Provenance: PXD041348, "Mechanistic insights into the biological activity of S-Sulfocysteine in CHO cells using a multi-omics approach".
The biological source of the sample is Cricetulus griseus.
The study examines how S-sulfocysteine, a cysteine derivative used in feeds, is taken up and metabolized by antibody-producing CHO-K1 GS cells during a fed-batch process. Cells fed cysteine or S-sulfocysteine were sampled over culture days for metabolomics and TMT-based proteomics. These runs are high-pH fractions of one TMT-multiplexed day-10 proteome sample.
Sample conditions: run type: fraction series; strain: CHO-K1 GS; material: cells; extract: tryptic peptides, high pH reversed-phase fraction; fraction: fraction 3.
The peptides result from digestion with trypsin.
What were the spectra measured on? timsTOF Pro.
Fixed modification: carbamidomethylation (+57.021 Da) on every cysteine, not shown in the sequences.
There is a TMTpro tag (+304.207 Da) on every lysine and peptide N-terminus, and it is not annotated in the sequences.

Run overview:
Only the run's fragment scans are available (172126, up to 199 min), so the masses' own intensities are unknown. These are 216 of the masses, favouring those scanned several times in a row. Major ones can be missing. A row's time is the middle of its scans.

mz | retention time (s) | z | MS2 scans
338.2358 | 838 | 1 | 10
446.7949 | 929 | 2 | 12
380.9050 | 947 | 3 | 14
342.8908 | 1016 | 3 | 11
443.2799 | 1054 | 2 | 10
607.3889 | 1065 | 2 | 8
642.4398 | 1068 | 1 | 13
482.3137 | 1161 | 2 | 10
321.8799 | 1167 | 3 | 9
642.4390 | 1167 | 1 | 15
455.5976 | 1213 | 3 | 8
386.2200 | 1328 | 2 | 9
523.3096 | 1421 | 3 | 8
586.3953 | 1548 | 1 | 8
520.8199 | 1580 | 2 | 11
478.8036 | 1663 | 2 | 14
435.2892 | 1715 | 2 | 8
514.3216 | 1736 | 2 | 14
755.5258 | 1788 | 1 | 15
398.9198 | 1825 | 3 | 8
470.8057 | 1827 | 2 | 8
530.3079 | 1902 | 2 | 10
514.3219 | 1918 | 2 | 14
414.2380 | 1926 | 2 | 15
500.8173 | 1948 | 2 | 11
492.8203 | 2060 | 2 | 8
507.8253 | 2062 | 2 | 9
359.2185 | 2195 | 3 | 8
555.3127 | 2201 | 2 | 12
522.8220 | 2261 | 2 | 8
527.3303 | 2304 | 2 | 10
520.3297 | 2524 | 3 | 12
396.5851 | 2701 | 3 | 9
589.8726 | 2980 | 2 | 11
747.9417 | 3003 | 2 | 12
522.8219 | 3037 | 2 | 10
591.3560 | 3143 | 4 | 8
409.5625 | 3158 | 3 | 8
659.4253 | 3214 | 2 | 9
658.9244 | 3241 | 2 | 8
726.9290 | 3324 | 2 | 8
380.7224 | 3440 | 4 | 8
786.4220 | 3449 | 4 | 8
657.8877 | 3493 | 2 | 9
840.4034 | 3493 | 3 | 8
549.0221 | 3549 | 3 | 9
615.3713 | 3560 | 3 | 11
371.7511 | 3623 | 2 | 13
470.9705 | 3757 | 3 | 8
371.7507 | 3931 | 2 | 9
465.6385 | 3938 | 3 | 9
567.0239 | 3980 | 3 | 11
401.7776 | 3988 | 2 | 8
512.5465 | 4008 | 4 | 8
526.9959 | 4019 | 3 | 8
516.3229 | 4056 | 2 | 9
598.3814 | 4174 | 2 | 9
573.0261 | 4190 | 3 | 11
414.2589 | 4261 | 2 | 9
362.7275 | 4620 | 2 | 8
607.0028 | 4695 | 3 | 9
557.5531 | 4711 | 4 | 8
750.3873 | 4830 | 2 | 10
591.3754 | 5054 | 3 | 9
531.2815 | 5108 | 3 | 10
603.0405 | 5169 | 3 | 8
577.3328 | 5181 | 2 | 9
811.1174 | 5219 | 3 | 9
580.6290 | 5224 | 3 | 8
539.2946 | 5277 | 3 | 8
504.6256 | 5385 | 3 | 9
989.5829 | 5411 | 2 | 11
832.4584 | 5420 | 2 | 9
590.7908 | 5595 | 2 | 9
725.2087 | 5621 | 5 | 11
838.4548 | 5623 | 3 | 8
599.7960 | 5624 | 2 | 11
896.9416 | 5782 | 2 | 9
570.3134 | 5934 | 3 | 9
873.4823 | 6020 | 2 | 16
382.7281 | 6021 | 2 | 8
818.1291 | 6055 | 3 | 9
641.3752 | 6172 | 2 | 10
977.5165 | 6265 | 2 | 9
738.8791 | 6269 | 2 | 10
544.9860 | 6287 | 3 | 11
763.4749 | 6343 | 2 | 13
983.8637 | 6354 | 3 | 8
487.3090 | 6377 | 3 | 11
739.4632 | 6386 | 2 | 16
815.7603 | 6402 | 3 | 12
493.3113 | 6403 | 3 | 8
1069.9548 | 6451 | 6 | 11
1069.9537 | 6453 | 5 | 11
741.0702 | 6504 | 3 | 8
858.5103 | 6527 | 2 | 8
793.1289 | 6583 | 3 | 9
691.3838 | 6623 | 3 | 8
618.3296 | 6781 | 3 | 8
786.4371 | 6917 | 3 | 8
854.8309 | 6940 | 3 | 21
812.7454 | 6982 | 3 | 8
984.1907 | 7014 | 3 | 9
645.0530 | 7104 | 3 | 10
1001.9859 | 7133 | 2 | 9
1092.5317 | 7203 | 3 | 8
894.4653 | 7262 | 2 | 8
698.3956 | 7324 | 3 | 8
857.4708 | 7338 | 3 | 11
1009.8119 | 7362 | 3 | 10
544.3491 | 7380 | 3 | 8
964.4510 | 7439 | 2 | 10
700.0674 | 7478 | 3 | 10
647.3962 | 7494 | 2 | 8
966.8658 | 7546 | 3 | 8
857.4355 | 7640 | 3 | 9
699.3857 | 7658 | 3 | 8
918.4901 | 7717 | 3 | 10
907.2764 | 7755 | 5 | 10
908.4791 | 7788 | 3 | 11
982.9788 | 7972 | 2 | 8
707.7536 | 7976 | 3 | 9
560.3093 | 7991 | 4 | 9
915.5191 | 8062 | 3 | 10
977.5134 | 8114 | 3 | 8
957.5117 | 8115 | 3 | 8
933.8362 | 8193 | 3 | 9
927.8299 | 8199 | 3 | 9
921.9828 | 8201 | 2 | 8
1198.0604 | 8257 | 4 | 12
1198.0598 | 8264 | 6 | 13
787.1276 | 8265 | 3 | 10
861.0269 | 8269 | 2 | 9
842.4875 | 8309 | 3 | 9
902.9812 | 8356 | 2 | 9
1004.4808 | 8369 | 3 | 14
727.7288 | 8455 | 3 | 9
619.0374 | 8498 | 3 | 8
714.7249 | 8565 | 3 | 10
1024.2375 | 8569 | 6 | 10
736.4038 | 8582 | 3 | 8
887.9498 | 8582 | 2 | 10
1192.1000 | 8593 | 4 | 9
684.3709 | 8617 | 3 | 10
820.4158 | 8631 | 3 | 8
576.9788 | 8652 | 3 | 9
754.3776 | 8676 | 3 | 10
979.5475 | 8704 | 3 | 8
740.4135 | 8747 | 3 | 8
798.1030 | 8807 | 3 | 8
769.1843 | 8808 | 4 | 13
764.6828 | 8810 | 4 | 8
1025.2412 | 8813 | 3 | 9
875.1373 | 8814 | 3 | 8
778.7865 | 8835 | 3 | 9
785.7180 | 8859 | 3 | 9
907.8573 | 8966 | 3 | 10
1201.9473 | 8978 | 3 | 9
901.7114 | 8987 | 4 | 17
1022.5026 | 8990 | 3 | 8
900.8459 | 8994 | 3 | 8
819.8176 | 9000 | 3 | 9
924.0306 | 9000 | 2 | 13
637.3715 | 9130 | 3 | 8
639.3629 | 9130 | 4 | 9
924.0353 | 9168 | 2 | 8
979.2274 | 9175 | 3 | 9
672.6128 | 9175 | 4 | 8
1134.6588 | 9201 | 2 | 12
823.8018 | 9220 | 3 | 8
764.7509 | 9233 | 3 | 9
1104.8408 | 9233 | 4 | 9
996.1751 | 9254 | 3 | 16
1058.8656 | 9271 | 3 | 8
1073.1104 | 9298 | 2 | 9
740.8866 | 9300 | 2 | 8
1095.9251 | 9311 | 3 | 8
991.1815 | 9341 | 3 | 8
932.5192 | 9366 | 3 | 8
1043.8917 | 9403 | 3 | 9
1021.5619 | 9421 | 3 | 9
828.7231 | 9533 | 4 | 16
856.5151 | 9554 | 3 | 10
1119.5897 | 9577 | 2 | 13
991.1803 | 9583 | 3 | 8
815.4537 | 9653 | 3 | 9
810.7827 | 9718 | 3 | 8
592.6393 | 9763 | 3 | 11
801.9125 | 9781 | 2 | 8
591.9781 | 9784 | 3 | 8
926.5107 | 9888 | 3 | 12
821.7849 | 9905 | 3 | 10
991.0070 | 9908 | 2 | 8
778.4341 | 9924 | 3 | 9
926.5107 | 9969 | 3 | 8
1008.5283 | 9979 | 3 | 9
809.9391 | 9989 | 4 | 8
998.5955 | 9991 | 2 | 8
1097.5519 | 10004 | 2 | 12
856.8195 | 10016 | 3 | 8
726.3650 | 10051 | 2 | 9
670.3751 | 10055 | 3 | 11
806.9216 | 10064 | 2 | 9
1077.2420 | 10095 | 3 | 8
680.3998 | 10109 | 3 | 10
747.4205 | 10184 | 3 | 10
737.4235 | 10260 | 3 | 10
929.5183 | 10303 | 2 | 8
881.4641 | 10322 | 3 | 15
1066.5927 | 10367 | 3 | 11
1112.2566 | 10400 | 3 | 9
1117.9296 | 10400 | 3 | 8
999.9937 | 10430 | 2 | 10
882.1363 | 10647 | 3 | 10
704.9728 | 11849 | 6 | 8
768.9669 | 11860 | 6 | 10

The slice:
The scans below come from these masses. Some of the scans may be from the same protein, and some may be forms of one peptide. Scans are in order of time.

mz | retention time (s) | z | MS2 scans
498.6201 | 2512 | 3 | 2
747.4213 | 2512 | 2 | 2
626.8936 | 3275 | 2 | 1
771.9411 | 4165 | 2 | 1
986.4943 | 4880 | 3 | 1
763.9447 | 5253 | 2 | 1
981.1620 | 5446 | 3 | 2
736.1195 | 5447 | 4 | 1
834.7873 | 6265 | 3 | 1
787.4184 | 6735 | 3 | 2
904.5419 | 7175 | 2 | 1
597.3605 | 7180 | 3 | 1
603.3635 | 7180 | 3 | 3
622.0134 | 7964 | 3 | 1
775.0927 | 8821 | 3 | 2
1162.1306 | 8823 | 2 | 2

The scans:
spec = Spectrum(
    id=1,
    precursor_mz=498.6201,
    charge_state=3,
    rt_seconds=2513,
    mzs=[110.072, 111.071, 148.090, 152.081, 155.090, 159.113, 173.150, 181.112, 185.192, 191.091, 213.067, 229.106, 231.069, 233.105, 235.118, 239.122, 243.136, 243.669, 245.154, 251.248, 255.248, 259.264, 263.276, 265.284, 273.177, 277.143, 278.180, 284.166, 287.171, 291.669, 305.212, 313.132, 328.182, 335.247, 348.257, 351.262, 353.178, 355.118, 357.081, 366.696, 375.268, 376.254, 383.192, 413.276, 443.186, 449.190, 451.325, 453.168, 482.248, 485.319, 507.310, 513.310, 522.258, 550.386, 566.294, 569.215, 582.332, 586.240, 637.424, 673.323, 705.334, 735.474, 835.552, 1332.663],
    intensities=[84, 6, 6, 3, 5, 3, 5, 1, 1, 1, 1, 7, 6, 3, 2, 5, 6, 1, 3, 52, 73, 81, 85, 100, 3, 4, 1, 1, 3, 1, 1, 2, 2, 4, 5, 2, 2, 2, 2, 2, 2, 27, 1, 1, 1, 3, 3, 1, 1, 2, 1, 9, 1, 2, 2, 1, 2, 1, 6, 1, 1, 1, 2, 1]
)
Peptide matches:
#1 AHSCPSVK, probability 0.95
Source protein: Vitamin K-dependent protein S (Pros1, A0A8C2LN33)
Peak labels:
* 110.072 = imm H
* 376.254 = b1
* 513.310 = b2
* 637.424 = y3
* 348.257 = a1
* 451.325 = y1
* 550.386 = y2
* 582.332 = b3-H2O
* 485.319 = a2
* 522.258 = b7²⁺
* 291.669 = b3-H2O²⁺

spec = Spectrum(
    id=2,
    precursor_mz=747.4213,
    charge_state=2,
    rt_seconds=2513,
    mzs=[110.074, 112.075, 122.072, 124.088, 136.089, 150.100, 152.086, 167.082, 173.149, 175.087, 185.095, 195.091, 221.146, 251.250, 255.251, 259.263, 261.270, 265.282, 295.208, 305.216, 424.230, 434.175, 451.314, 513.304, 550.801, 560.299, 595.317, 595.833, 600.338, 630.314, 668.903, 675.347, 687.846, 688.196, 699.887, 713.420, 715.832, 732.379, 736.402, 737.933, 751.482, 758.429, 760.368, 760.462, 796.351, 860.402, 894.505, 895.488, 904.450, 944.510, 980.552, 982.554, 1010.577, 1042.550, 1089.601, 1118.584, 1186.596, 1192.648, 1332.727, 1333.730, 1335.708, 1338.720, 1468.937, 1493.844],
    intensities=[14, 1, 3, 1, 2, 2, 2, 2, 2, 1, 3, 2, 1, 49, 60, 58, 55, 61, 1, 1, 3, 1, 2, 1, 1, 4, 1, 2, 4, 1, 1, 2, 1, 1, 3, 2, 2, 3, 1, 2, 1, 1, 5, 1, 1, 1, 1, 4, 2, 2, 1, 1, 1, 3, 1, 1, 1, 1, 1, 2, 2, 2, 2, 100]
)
Peptide matches:
#1 AHSCPSVK, probability 0.90
Source protein: Vitamin K-dependent protein S (Pros1, A0A8C2LN33)
Peak labels:
* 760.368 = b4
* 600.338 = b3
* 451.314 = y1
* 1118.584 = y7
* 513.304 = b2
* 550.801 = y7-H2O²⁺
* 894.505 = y5

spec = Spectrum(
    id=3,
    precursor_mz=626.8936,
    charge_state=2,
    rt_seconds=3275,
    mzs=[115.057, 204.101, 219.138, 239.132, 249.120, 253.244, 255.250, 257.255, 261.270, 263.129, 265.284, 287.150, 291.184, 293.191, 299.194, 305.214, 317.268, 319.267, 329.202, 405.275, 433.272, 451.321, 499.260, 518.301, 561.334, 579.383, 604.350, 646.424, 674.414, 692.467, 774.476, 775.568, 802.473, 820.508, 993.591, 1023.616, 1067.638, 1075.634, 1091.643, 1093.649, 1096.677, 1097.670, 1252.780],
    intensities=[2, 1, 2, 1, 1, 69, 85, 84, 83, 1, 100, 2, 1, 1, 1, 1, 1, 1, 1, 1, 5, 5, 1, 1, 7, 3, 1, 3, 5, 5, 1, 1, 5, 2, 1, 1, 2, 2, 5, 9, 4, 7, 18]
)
Peptide matches:
#1 QGALGAK, probability 0.90
Source protein: Vitamin K-dependent protein S (Pros1, A0A8C2LN33)
Peak labels:
* 1252.780 = parent
* 561.334 = b3
* 433.272 = b1
* 451.321 = y1
* 692.467 = y4
* 802.473 = b6
* 674.414 = b4
* 579.383 = y3
* 646.424 = a4
* 820.508 = y6
* 305.214 = intact tag
* 774.476 = a6
* 405.275 = a1

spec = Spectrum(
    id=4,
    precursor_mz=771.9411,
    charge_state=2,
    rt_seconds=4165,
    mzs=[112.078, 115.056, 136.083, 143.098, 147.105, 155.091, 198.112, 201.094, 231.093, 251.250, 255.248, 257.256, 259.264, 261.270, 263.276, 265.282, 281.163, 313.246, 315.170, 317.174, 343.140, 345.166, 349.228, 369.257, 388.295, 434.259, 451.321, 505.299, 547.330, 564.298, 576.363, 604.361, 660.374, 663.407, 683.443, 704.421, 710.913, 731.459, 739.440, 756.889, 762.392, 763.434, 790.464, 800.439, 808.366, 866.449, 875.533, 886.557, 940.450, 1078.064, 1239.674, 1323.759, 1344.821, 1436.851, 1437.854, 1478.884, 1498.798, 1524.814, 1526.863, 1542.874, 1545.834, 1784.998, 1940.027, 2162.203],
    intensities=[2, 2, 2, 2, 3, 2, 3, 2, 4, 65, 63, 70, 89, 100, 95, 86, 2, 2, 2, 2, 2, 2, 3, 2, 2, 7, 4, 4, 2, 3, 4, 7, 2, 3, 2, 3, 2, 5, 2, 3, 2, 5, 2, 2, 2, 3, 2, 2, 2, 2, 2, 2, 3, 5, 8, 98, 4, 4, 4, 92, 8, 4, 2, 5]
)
Peptide matches:
#1 EAVM[Oxidation]NINK, probability 0.90
Source protein: Vitamin K-dependent protein S (Pros1, A0A8C2LN33)
Peak labels:
* 1542.874 = parent
* 604.361 = b3
* 434.259 = b1
* 763.434 = parent-NH3²⁺
* 505.299 = b2
* 451.321 = y1
* 576.363 = a3
* 875.533 = y5-CH4SO

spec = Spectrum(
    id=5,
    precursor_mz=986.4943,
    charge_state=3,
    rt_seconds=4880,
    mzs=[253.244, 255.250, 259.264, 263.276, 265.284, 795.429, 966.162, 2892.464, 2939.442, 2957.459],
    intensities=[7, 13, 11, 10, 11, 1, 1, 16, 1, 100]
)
Peptide matches:
#1 DVDECSM[Oxidation]KPSVCGSAVCK, probability 0.60
Source protein: Vitamin K-dependent protein S (Pros1, A0A8C2LN33), if the peptide is right
Peak labels:
* 2957.459 = parent

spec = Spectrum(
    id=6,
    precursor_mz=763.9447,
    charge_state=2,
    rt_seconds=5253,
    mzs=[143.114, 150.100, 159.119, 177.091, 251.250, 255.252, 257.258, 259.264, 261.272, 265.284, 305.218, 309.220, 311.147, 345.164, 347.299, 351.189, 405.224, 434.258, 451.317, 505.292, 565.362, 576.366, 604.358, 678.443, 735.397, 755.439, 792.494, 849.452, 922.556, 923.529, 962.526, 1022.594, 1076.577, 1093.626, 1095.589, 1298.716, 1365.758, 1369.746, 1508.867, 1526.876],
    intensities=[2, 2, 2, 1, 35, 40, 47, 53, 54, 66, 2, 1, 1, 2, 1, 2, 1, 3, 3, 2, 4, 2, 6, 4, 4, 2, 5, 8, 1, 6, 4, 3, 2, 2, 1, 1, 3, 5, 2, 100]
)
Compared with scan 4, the neutral mass is about 15.99 Da lighter. Recurring here: that scan's b1, b2, b3 and y1.
Peptide matches:
#1 EAVMNINK, probability 0.90
Source protein: Vitamin K-dependent protein S (Pros1, A0A8C2LN33)
Peak labels:
* 1526.876 = parent
* 849.452 = b5
* 923.529 = y5
* 604.358 = b3
* 792.494 = y4
* 565.362 = y2
* 735.397 = b4
* 962.526 = b6
* 678.443 = y3
* 434.258 = b1
* 1022.594 = y6
* 451.317 = y1
* 505.292 = b2
* 576.366 = a3
* 1076.577 = b7
* 1093.626 = y7
* 755.439 = parent-NH3²⁺

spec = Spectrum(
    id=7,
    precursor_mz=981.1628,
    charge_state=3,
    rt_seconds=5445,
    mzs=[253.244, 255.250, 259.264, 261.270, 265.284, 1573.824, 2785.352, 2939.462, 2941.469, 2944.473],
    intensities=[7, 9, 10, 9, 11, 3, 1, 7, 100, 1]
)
Peptide matches:
#1 DVDECSMKPSVCGSAVCK, probability 0.60
Source protein: Vitamin K-dependent protein S (Pros1, A0A8C2LN33), if the peptide is right
Peak labels:
* 2941.469 = parent

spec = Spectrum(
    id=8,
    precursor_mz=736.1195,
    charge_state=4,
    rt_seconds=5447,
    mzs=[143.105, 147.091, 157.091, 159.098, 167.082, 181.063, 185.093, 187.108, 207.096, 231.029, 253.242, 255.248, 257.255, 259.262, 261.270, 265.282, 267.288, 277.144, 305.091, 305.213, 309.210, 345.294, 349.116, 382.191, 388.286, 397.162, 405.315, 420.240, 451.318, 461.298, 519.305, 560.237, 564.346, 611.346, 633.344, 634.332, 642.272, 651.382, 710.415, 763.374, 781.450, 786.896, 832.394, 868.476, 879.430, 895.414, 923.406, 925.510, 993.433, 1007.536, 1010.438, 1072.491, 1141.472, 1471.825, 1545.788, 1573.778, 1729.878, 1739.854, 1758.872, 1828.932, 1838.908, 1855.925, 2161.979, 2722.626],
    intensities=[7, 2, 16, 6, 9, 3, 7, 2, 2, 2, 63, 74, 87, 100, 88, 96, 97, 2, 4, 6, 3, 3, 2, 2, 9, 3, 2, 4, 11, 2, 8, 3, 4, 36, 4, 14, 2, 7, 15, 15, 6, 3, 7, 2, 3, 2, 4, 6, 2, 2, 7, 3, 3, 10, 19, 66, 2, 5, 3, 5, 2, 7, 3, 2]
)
Peptide matches:
#1 DVDECSMKPSVCGSAVCK, probability 0.99
Source protein: Vitamin K-dependent protein S (Pros1, A0A8C2LN33)
Peak labels:
* 1573.778 = b8
* 611.346 = y2
* 1545.788 = a8
* 710.415 = y3
* 763.374 = b4
* 634.332 = b3
* 451.318 = y1
* 519.305 = b2
* 1010.438 = b6
* 651.382 = int(SMK)
* 925.510 = y6
* 781.450 = y4
* 305.213 = intact tag
* 1739.854 = b10-H2O
* 923.406 = b5
* 305.091 = int(CGS)
* 420.240 = b1
* 1072.491 = b14-NH3²⁺
* 879.430 = b10²⁺
* 1141.472 = b7
* 895.414 = a5
* 1838.908 = b11-H2O
* 868.476 = y5

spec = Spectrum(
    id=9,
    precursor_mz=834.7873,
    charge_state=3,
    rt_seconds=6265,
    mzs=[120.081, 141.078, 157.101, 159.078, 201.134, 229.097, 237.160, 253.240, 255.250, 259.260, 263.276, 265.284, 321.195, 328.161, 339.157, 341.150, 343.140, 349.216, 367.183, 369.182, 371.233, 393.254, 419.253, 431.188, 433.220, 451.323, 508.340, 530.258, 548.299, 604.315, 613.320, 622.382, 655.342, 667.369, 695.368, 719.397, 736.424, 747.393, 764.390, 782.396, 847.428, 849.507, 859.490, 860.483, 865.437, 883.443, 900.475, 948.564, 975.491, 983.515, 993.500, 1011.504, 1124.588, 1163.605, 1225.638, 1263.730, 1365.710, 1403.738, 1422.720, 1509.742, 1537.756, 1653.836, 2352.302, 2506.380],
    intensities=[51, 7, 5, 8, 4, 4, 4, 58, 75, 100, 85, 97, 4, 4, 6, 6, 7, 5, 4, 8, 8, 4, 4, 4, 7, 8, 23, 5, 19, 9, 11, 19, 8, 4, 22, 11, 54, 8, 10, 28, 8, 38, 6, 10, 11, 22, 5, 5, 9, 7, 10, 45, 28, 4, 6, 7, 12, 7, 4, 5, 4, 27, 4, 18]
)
Peptide matches:
#1 NEFSTQITTGGNVINNGK, probability 0.99
Source protein: Vitamin K-dependent protein S (Pros1, A0A8C2LN33)
Peak labels:
* 736.424 = y4
* 120.081 = imm F
* 1011.504 = b6
* 849.507 = y5
* 782.396 = b4
* 1124.588 = b7
* 1653.836 = b13
* 508.340 = y2
* 695.368 = b3
* 883.443 = b5
* 622.382 = y3
* 548.299 = b2
* 1365.710 = b10-H2O
* 865.437 = b5-H2O
* 719.397 = y4-NH3
* 993.500 = b6-H2O
* 764.390 = b4-H2O
* 451.323 = y1
* 983.515 = a6
* 1225.638 = b8
* 948.564 = y6
* 1422.720 = b11-H2O
* 667.369 = a3
* 1537.756 = b12-NH3
* 419.253 = b1
* 328.161 = int(GGNV)

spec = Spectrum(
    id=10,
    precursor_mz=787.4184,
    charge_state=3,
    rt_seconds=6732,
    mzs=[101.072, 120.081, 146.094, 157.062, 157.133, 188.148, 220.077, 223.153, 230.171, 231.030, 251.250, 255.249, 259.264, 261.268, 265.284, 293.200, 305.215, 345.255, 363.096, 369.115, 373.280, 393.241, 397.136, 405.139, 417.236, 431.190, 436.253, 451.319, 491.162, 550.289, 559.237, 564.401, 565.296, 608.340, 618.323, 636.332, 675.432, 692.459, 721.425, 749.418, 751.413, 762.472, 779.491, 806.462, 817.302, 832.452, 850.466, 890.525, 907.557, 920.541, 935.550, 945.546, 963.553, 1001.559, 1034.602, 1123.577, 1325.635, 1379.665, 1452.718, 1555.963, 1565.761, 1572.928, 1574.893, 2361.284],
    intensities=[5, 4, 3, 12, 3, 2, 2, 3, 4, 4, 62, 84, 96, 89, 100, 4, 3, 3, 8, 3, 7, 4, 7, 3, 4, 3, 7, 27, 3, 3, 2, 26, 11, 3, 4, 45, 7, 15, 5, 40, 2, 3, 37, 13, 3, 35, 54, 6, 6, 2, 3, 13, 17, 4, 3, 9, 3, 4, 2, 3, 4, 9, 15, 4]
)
Peptide matches:
#1 MEAITLCSDQQSQLK, probability 0.99
Source protein: Vitamin K-dependent protein S (Pros1, A0A8C2LN33)
Peak labels:
* 850.466 = b5
* 636.332 = b3
* 749.418 = b4
* 779.491 = y4
* 832.452 = b5-H2O
* 451.319 = y1
* 564.401 = y2
* 963.553 = b6
* 692.459 = y3
* 945.546 = b6-H2O
* 565.296 = b2
* 1123.577 = b7
* 363.096 = int(CSD)
* 675.432 = y3-NH3
* 436.253 = b1
* 907.557 = y5
* 890.525 = y5-NH3
* 101.072 = imm Q
* 721.425 = a4
* 618.323 = b3-H2O
* 608.340 = a3
* 1325.635 = b9
* 762.472 = y4-NH3
* 305.215 = intact tag
* 935.550 = a6

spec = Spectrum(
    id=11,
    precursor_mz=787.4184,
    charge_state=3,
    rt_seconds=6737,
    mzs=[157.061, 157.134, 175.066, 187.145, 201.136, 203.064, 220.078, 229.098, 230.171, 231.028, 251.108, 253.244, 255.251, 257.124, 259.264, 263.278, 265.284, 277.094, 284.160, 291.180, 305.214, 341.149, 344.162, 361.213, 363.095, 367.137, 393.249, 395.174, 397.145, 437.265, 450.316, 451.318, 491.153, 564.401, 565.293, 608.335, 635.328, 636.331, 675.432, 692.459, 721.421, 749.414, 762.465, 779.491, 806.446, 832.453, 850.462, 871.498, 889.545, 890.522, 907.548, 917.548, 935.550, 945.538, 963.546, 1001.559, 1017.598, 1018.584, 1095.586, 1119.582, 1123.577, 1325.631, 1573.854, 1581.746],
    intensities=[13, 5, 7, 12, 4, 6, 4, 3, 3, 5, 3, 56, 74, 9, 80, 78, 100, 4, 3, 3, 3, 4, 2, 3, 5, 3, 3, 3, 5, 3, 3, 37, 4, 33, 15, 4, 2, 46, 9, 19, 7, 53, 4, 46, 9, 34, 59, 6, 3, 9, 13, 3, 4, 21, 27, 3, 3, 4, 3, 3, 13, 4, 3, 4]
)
The same precursor as scan 10 and at about the same time. Recurring here: scan 10's b6, b7, b9, y1, y2, y3, y4 and y5.
Peptide matches:
#1 MEAITLCSDQQSQLK, probability 0.99
Source protein: Vitamin K-dependent protein S (Pros1, A0A8C2LN33)
Peak labels:
* 850.462 = b5
* 749.414 = b4
* 779.491 = y4
* 636.331 = b3
* 451.318 = y1
* 832.453 = b5-H2O
* 564.401 = y2
* 963.546 = b6
* 945.538 = b6-H2O
* 692.459 = y3
* 565.293 = b2
* 1123.577 = b7
* 907.548 = y5
* 675.432 = y3-NH3
* 890.522 = y5-NH3
* 257.124 = int(QQ)
* 721.421 = a4
* 203.064 = int(SD)
* 363.095 = int(CSD)
* 762.465 = y4-NH3
* 491.153 = int(CSDQ)
* 608.335 = a3
* 935.550 = a6
* 1581.746 = b11
* 1018.584 = y6-NH3
* 1325.631 = b9
* 889.545 = y5-H2O
* 1017.598 = y6-H2O
* 1095.586 = a7
* 305.214 = intact tag

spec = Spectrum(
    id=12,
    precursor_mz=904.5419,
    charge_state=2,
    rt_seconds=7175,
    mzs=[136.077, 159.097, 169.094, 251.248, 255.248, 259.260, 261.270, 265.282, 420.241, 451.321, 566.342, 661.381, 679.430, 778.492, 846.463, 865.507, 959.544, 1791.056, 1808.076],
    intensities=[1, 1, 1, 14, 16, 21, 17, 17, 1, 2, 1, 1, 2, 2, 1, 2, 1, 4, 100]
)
Peptide matches:
#1 DIQGQLAVLDK, probability 0.90
Source protein: Vitamin K-dependent protein S (Pros1, A0A8C2LN33)
Peak labels:
* 1808.076 = parent
* 679.430 = y3
* 451.321 = y1
* 778.492 = y4
* 959.544 = b6
* 661.381 = b3
* 420.241 = b1
* 846.463 = b5
* 566.342 = y2

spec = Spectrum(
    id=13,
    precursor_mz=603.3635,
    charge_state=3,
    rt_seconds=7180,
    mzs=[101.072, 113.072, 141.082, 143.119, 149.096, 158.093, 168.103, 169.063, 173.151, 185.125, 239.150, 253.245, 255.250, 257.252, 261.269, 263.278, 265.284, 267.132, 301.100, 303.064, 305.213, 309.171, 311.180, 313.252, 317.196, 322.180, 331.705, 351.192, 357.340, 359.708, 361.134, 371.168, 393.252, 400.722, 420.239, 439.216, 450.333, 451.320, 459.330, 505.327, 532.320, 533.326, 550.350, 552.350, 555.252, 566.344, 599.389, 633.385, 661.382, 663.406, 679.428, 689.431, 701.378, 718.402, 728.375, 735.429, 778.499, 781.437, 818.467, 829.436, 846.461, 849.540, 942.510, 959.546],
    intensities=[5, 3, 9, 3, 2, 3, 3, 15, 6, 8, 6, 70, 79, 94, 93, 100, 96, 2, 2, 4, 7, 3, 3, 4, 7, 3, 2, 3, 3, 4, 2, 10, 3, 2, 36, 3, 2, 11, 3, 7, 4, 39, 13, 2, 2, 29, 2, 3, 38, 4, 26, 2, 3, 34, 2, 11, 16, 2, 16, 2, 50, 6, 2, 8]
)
Same neutral mass as scan 12, at another charge and at about the same time. Shared peaks include scan 12's b1, b3, b5, b6, y1, y2, y3 and y4.
Peptide matches:
#1 DIQGQLAVLDK, probability 0.98
Source protein: Vitamin K-dependent protein S (Pros1, A0A8C2LN33)
Peak labels:
* 846.461 = b5
* 533.326 = b2
* 661.382 = b3
* 420.239 = b1
* 718.402 = b4
* 566.344 = y2
* 679.428 = y3
* 778.499 = y4
* 818.467 = a5
* 451.320 = y1
* 959.546 = b6
* 305.213 = intact tag
* 505.327 = a2
* 849.540 = y5
* 101.072 = imm Q
* 701.378 = b4-NH3
* 633.385 = a3
* 829.436 = b5-NH3
* 942.510 = b6-NH3
* 331.705 = y3-NH3²⁺

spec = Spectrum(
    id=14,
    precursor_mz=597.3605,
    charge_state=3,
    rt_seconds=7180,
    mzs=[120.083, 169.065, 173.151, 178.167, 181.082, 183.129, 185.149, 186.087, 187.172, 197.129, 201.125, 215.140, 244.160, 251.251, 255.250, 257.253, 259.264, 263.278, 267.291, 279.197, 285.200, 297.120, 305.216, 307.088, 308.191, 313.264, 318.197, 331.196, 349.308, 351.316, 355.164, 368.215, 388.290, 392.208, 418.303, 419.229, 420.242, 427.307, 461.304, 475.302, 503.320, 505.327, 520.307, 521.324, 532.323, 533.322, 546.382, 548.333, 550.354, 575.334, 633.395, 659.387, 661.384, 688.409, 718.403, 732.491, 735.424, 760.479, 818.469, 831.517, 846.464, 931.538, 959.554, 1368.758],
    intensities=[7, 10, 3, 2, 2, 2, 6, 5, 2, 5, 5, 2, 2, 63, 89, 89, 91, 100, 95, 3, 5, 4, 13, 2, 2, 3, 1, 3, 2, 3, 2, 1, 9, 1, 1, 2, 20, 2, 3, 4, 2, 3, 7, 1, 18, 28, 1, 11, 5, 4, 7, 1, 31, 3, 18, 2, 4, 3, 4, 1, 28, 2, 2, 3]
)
Peptide matches:
#1 DIQGQLAVLD[Dehydrated]K, probability 0.45
#2 DLQGQLAVLD[Dehydrated]K, probability 0.45
Leucine and isoleucine cannot be told apart here.
Source protein: Vitamin K-dependent protein S (Pros1, A0A8C2LN33)
Peak labels (top candidate):
* 661.384 = b3
* 533.322 = b2
* 846.464 = b5
* 420.242 = b1
* 718.403 = b4
* 305.216 = intact tag
* 548.333 = y2
* 633.395 = a3
* 818.469 = a5
* 505.327 = a2
* 760.479 = y4
* 959.554 = b6
* 831.517 = y5

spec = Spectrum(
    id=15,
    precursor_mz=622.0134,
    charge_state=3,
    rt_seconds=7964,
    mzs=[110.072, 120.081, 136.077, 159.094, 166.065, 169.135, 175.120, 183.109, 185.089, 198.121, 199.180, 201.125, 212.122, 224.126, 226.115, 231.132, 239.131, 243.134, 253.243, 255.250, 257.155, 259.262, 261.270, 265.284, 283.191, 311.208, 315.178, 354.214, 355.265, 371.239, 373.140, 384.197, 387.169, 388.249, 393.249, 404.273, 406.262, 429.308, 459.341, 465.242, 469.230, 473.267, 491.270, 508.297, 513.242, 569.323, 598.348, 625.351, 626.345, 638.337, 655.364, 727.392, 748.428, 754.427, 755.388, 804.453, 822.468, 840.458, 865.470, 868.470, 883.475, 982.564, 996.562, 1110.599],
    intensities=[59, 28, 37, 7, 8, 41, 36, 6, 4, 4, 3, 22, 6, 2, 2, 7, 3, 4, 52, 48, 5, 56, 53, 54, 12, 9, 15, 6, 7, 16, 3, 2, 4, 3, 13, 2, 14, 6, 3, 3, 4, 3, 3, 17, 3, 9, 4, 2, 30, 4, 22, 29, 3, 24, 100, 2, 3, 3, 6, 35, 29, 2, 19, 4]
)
Peptide matches:
#1 TYGEILEVFHPVR, probability 0.99
Source protein: NADH dehydrogenase [ubiquinone] 1 subunit C2 (Ndufc2, G3I5D2)
Peak labels:
* 755.388 = b4
* 110.072 = imm H
* 136.077 = imm Y
* 175.120 = y1
* 868.470 = b5
* 626.345 = b3
* 727.392 = a4
* 883.475 = y7
* 120.081 = imm F
* 754.427 = y6
* 655.364 = y5
* 996.562 = y8
* 508.297 = y4
* 371.239 = y3
* 406.262 = b1
* 569.323 = b2
* 354.214 = y3-NH3
* 865.470 = y7-H2O
* 1110.599 = b7
* 243.134 = int(EI)
* 638.337 = y5-NH3
* 598.348 = a3
* 513.242 = int(EVFH)
* 491.270 = y4-NH3

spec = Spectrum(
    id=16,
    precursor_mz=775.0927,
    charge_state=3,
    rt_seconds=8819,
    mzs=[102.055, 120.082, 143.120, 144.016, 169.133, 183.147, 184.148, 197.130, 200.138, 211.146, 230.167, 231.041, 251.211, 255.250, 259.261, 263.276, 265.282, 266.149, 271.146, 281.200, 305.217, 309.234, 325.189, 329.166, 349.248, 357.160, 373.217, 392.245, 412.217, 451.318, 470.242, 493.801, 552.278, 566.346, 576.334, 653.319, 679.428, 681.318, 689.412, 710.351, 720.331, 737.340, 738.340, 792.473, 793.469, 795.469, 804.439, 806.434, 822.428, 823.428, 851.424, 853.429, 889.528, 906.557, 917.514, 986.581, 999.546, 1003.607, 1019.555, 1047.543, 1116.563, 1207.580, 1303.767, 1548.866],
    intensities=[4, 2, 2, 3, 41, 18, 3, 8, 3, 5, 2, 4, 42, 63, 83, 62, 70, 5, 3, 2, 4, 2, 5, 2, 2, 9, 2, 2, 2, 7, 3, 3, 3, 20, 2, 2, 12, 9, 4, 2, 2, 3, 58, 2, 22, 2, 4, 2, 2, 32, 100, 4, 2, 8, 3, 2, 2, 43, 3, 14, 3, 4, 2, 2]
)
Peptide matches:
#1 SCEGIPVCLPLNLDK, probability 0.99
Source protein: Vitamin K-dependent protein S (Pros1, A0A8C2LN33)
Peak labels:
* 851.424 = b5
* 738.340 = b4
* 1003.607 = y6
* 823.428 = a5
* 793.469 = y4
* 566.346 = y2
* 1047.543 = b7
* 679.428 = y3
* 357.160 = int(PVC)
* 681.318 = b3
* 906.557 = y5
* 451.318 = y1
* 325.189 = int(PLN)
* 1207.580 = b8
* 102.055 = imm E
* 1019.555 = a7
* 552.278 = b2
* 470.242 = int(IPVC)
* 720.331 = b4-H2O
* 653.319 = a3
* 392.245 = b1
* 889.528 = y5-NH3
* 986.581 = y6-NH3

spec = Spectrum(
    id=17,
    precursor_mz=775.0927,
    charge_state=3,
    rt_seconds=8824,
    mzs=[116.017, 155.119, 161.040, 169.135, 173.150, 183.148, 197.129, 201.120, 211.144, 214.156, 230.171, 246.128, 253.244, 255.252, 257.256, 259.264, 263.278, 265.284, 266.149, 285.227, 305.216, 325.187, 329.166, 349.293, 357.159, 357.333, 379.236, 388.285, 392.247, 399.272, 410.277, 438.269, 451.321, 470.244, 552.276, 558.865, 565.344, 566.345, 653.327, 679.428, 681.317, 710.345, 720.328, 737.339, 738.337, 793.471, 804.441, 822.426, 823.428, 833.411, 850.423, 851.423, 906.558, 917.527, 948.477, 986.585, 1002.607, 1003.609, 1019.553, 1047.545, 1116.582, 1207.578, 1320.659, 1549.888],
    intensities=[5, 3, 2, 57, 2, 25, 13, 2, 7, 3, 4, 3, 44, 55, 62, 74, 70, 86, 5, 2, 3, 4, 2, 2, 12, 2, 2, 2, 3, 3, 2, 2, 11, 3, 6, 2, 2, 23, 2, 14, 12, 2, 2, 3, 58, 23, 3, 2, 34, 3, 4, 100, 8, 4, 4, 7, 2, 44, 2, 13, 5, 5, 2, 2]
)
The same precursor as scan 16 and at about the same time. Shared peaks include scan 16's b7, b8, y1, y2, y3, y4, y5 and y6.
Peptide matches:
#1 SCEGIPVCLPLNLDK, probability 0.99
Source protein: Vitamin K-dependent protein S (Pros1, A0A8C2LN33)
Peak labels:
* 851.423 = b5
* 738.337 = b4
* 1003.609 = y6
* 823.428 = a5
* 793.471 = y4
* 566.345 = y2
* 679.428 = y3
* 1047.545 = b7
* 357.159 = int(PVC)
* 681.317 = b3
* 451.321 = y1
* 906.558 = y5
* 986.585 = y6-NH3
* 552.276 = b2
* 1207.578 = b8
* 948.477 = b6
* 325.187 = int(PLN)
* 833.411 = b5-H2O
* 392.247 = b1
* 470.244 = int(IPVC)
* 305.216 = intact tag
* 1019.553 = a7
* 653.327 = a3
* 710.345 = a4
* 1320.659 = b9
* 438.269 = int(LPLN)
* 720.328 = b4-H2O

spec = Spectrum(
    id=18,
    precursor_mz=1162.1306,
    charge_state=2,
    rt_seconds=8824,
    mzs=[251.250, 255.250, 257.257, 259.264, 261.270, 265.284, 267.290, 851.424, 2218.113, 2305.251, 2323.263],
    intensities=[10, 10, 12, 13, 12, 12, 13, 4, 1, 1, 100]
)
Peptide matches:
#1 SCEGIPVCLPLNLDK, probability 0.60
Source protein: Vitamin K-dependent protein S (Pros1, A0A8C2LN33), if the peptide is right
Peak labels:
* 2323.263 = parent
* 851.424 = b5

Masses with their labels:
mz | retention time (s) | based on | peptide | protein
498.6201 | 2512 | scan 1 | AHSCPSVK | Pros1
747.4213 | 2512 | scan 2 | AHSCPSVK | Pros1
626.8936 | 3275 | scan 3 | QGALGAK | Pros1
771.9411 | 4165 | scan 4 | EAVM[Oxidation]NINK | Pros1
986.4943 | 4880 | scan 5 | DVDECSM[Oxidation]KPSVCGSAVCK (uncertain) | Pros1, if the peptide is right
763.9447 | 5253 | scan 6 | EAVMNINK | Pros1
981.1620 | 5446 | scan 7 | DVDECSMKPSVCGSAVCK (uncertain) | Pros1, if the peptide is right
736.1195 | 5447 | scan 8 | DVDECSMKPSVCGSAVCK | Pros1
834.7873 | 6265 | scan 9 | NEFSTQITTGGNVINNGK | Pros1
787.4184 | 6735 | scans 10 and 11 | MEAITLCSDQQSQLK | Pros1
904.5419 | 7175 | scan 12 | DIQGQLAVLDK | Pros1
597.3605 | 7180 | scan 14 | DIQGQLAVLD[Dehydrated]K (I or L uncertain) | Pros1
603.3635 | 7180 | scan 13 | DIQGQLAVLDK | Pros1
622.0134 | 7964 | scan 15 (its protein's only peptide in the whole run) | TYGEILEVFHPVR | Ndufc2 (rests on one peptide)
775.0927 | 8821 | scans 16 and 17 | SCEGIPVCLPLNLDK | Pros1
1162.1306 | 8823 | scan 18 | SCEGIPVCLPLNLDK (uncertain) | Pros1, if the peptide is right

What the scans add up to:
- Scans 1, 2, 3, 4, 6, 8, 9, 10, 11, 12, 13, 14, 16 and 17: 8 peptides of Vitamin K-dependent protein S (Pros1, A0A8C2LN33). These scans cover residues 201-218, 281-295, 365-382, 402-409, 458-464, 561-575, 598-608 and 662-669 of its 675 residues. Scans 5, 7 and 18 may belong here too.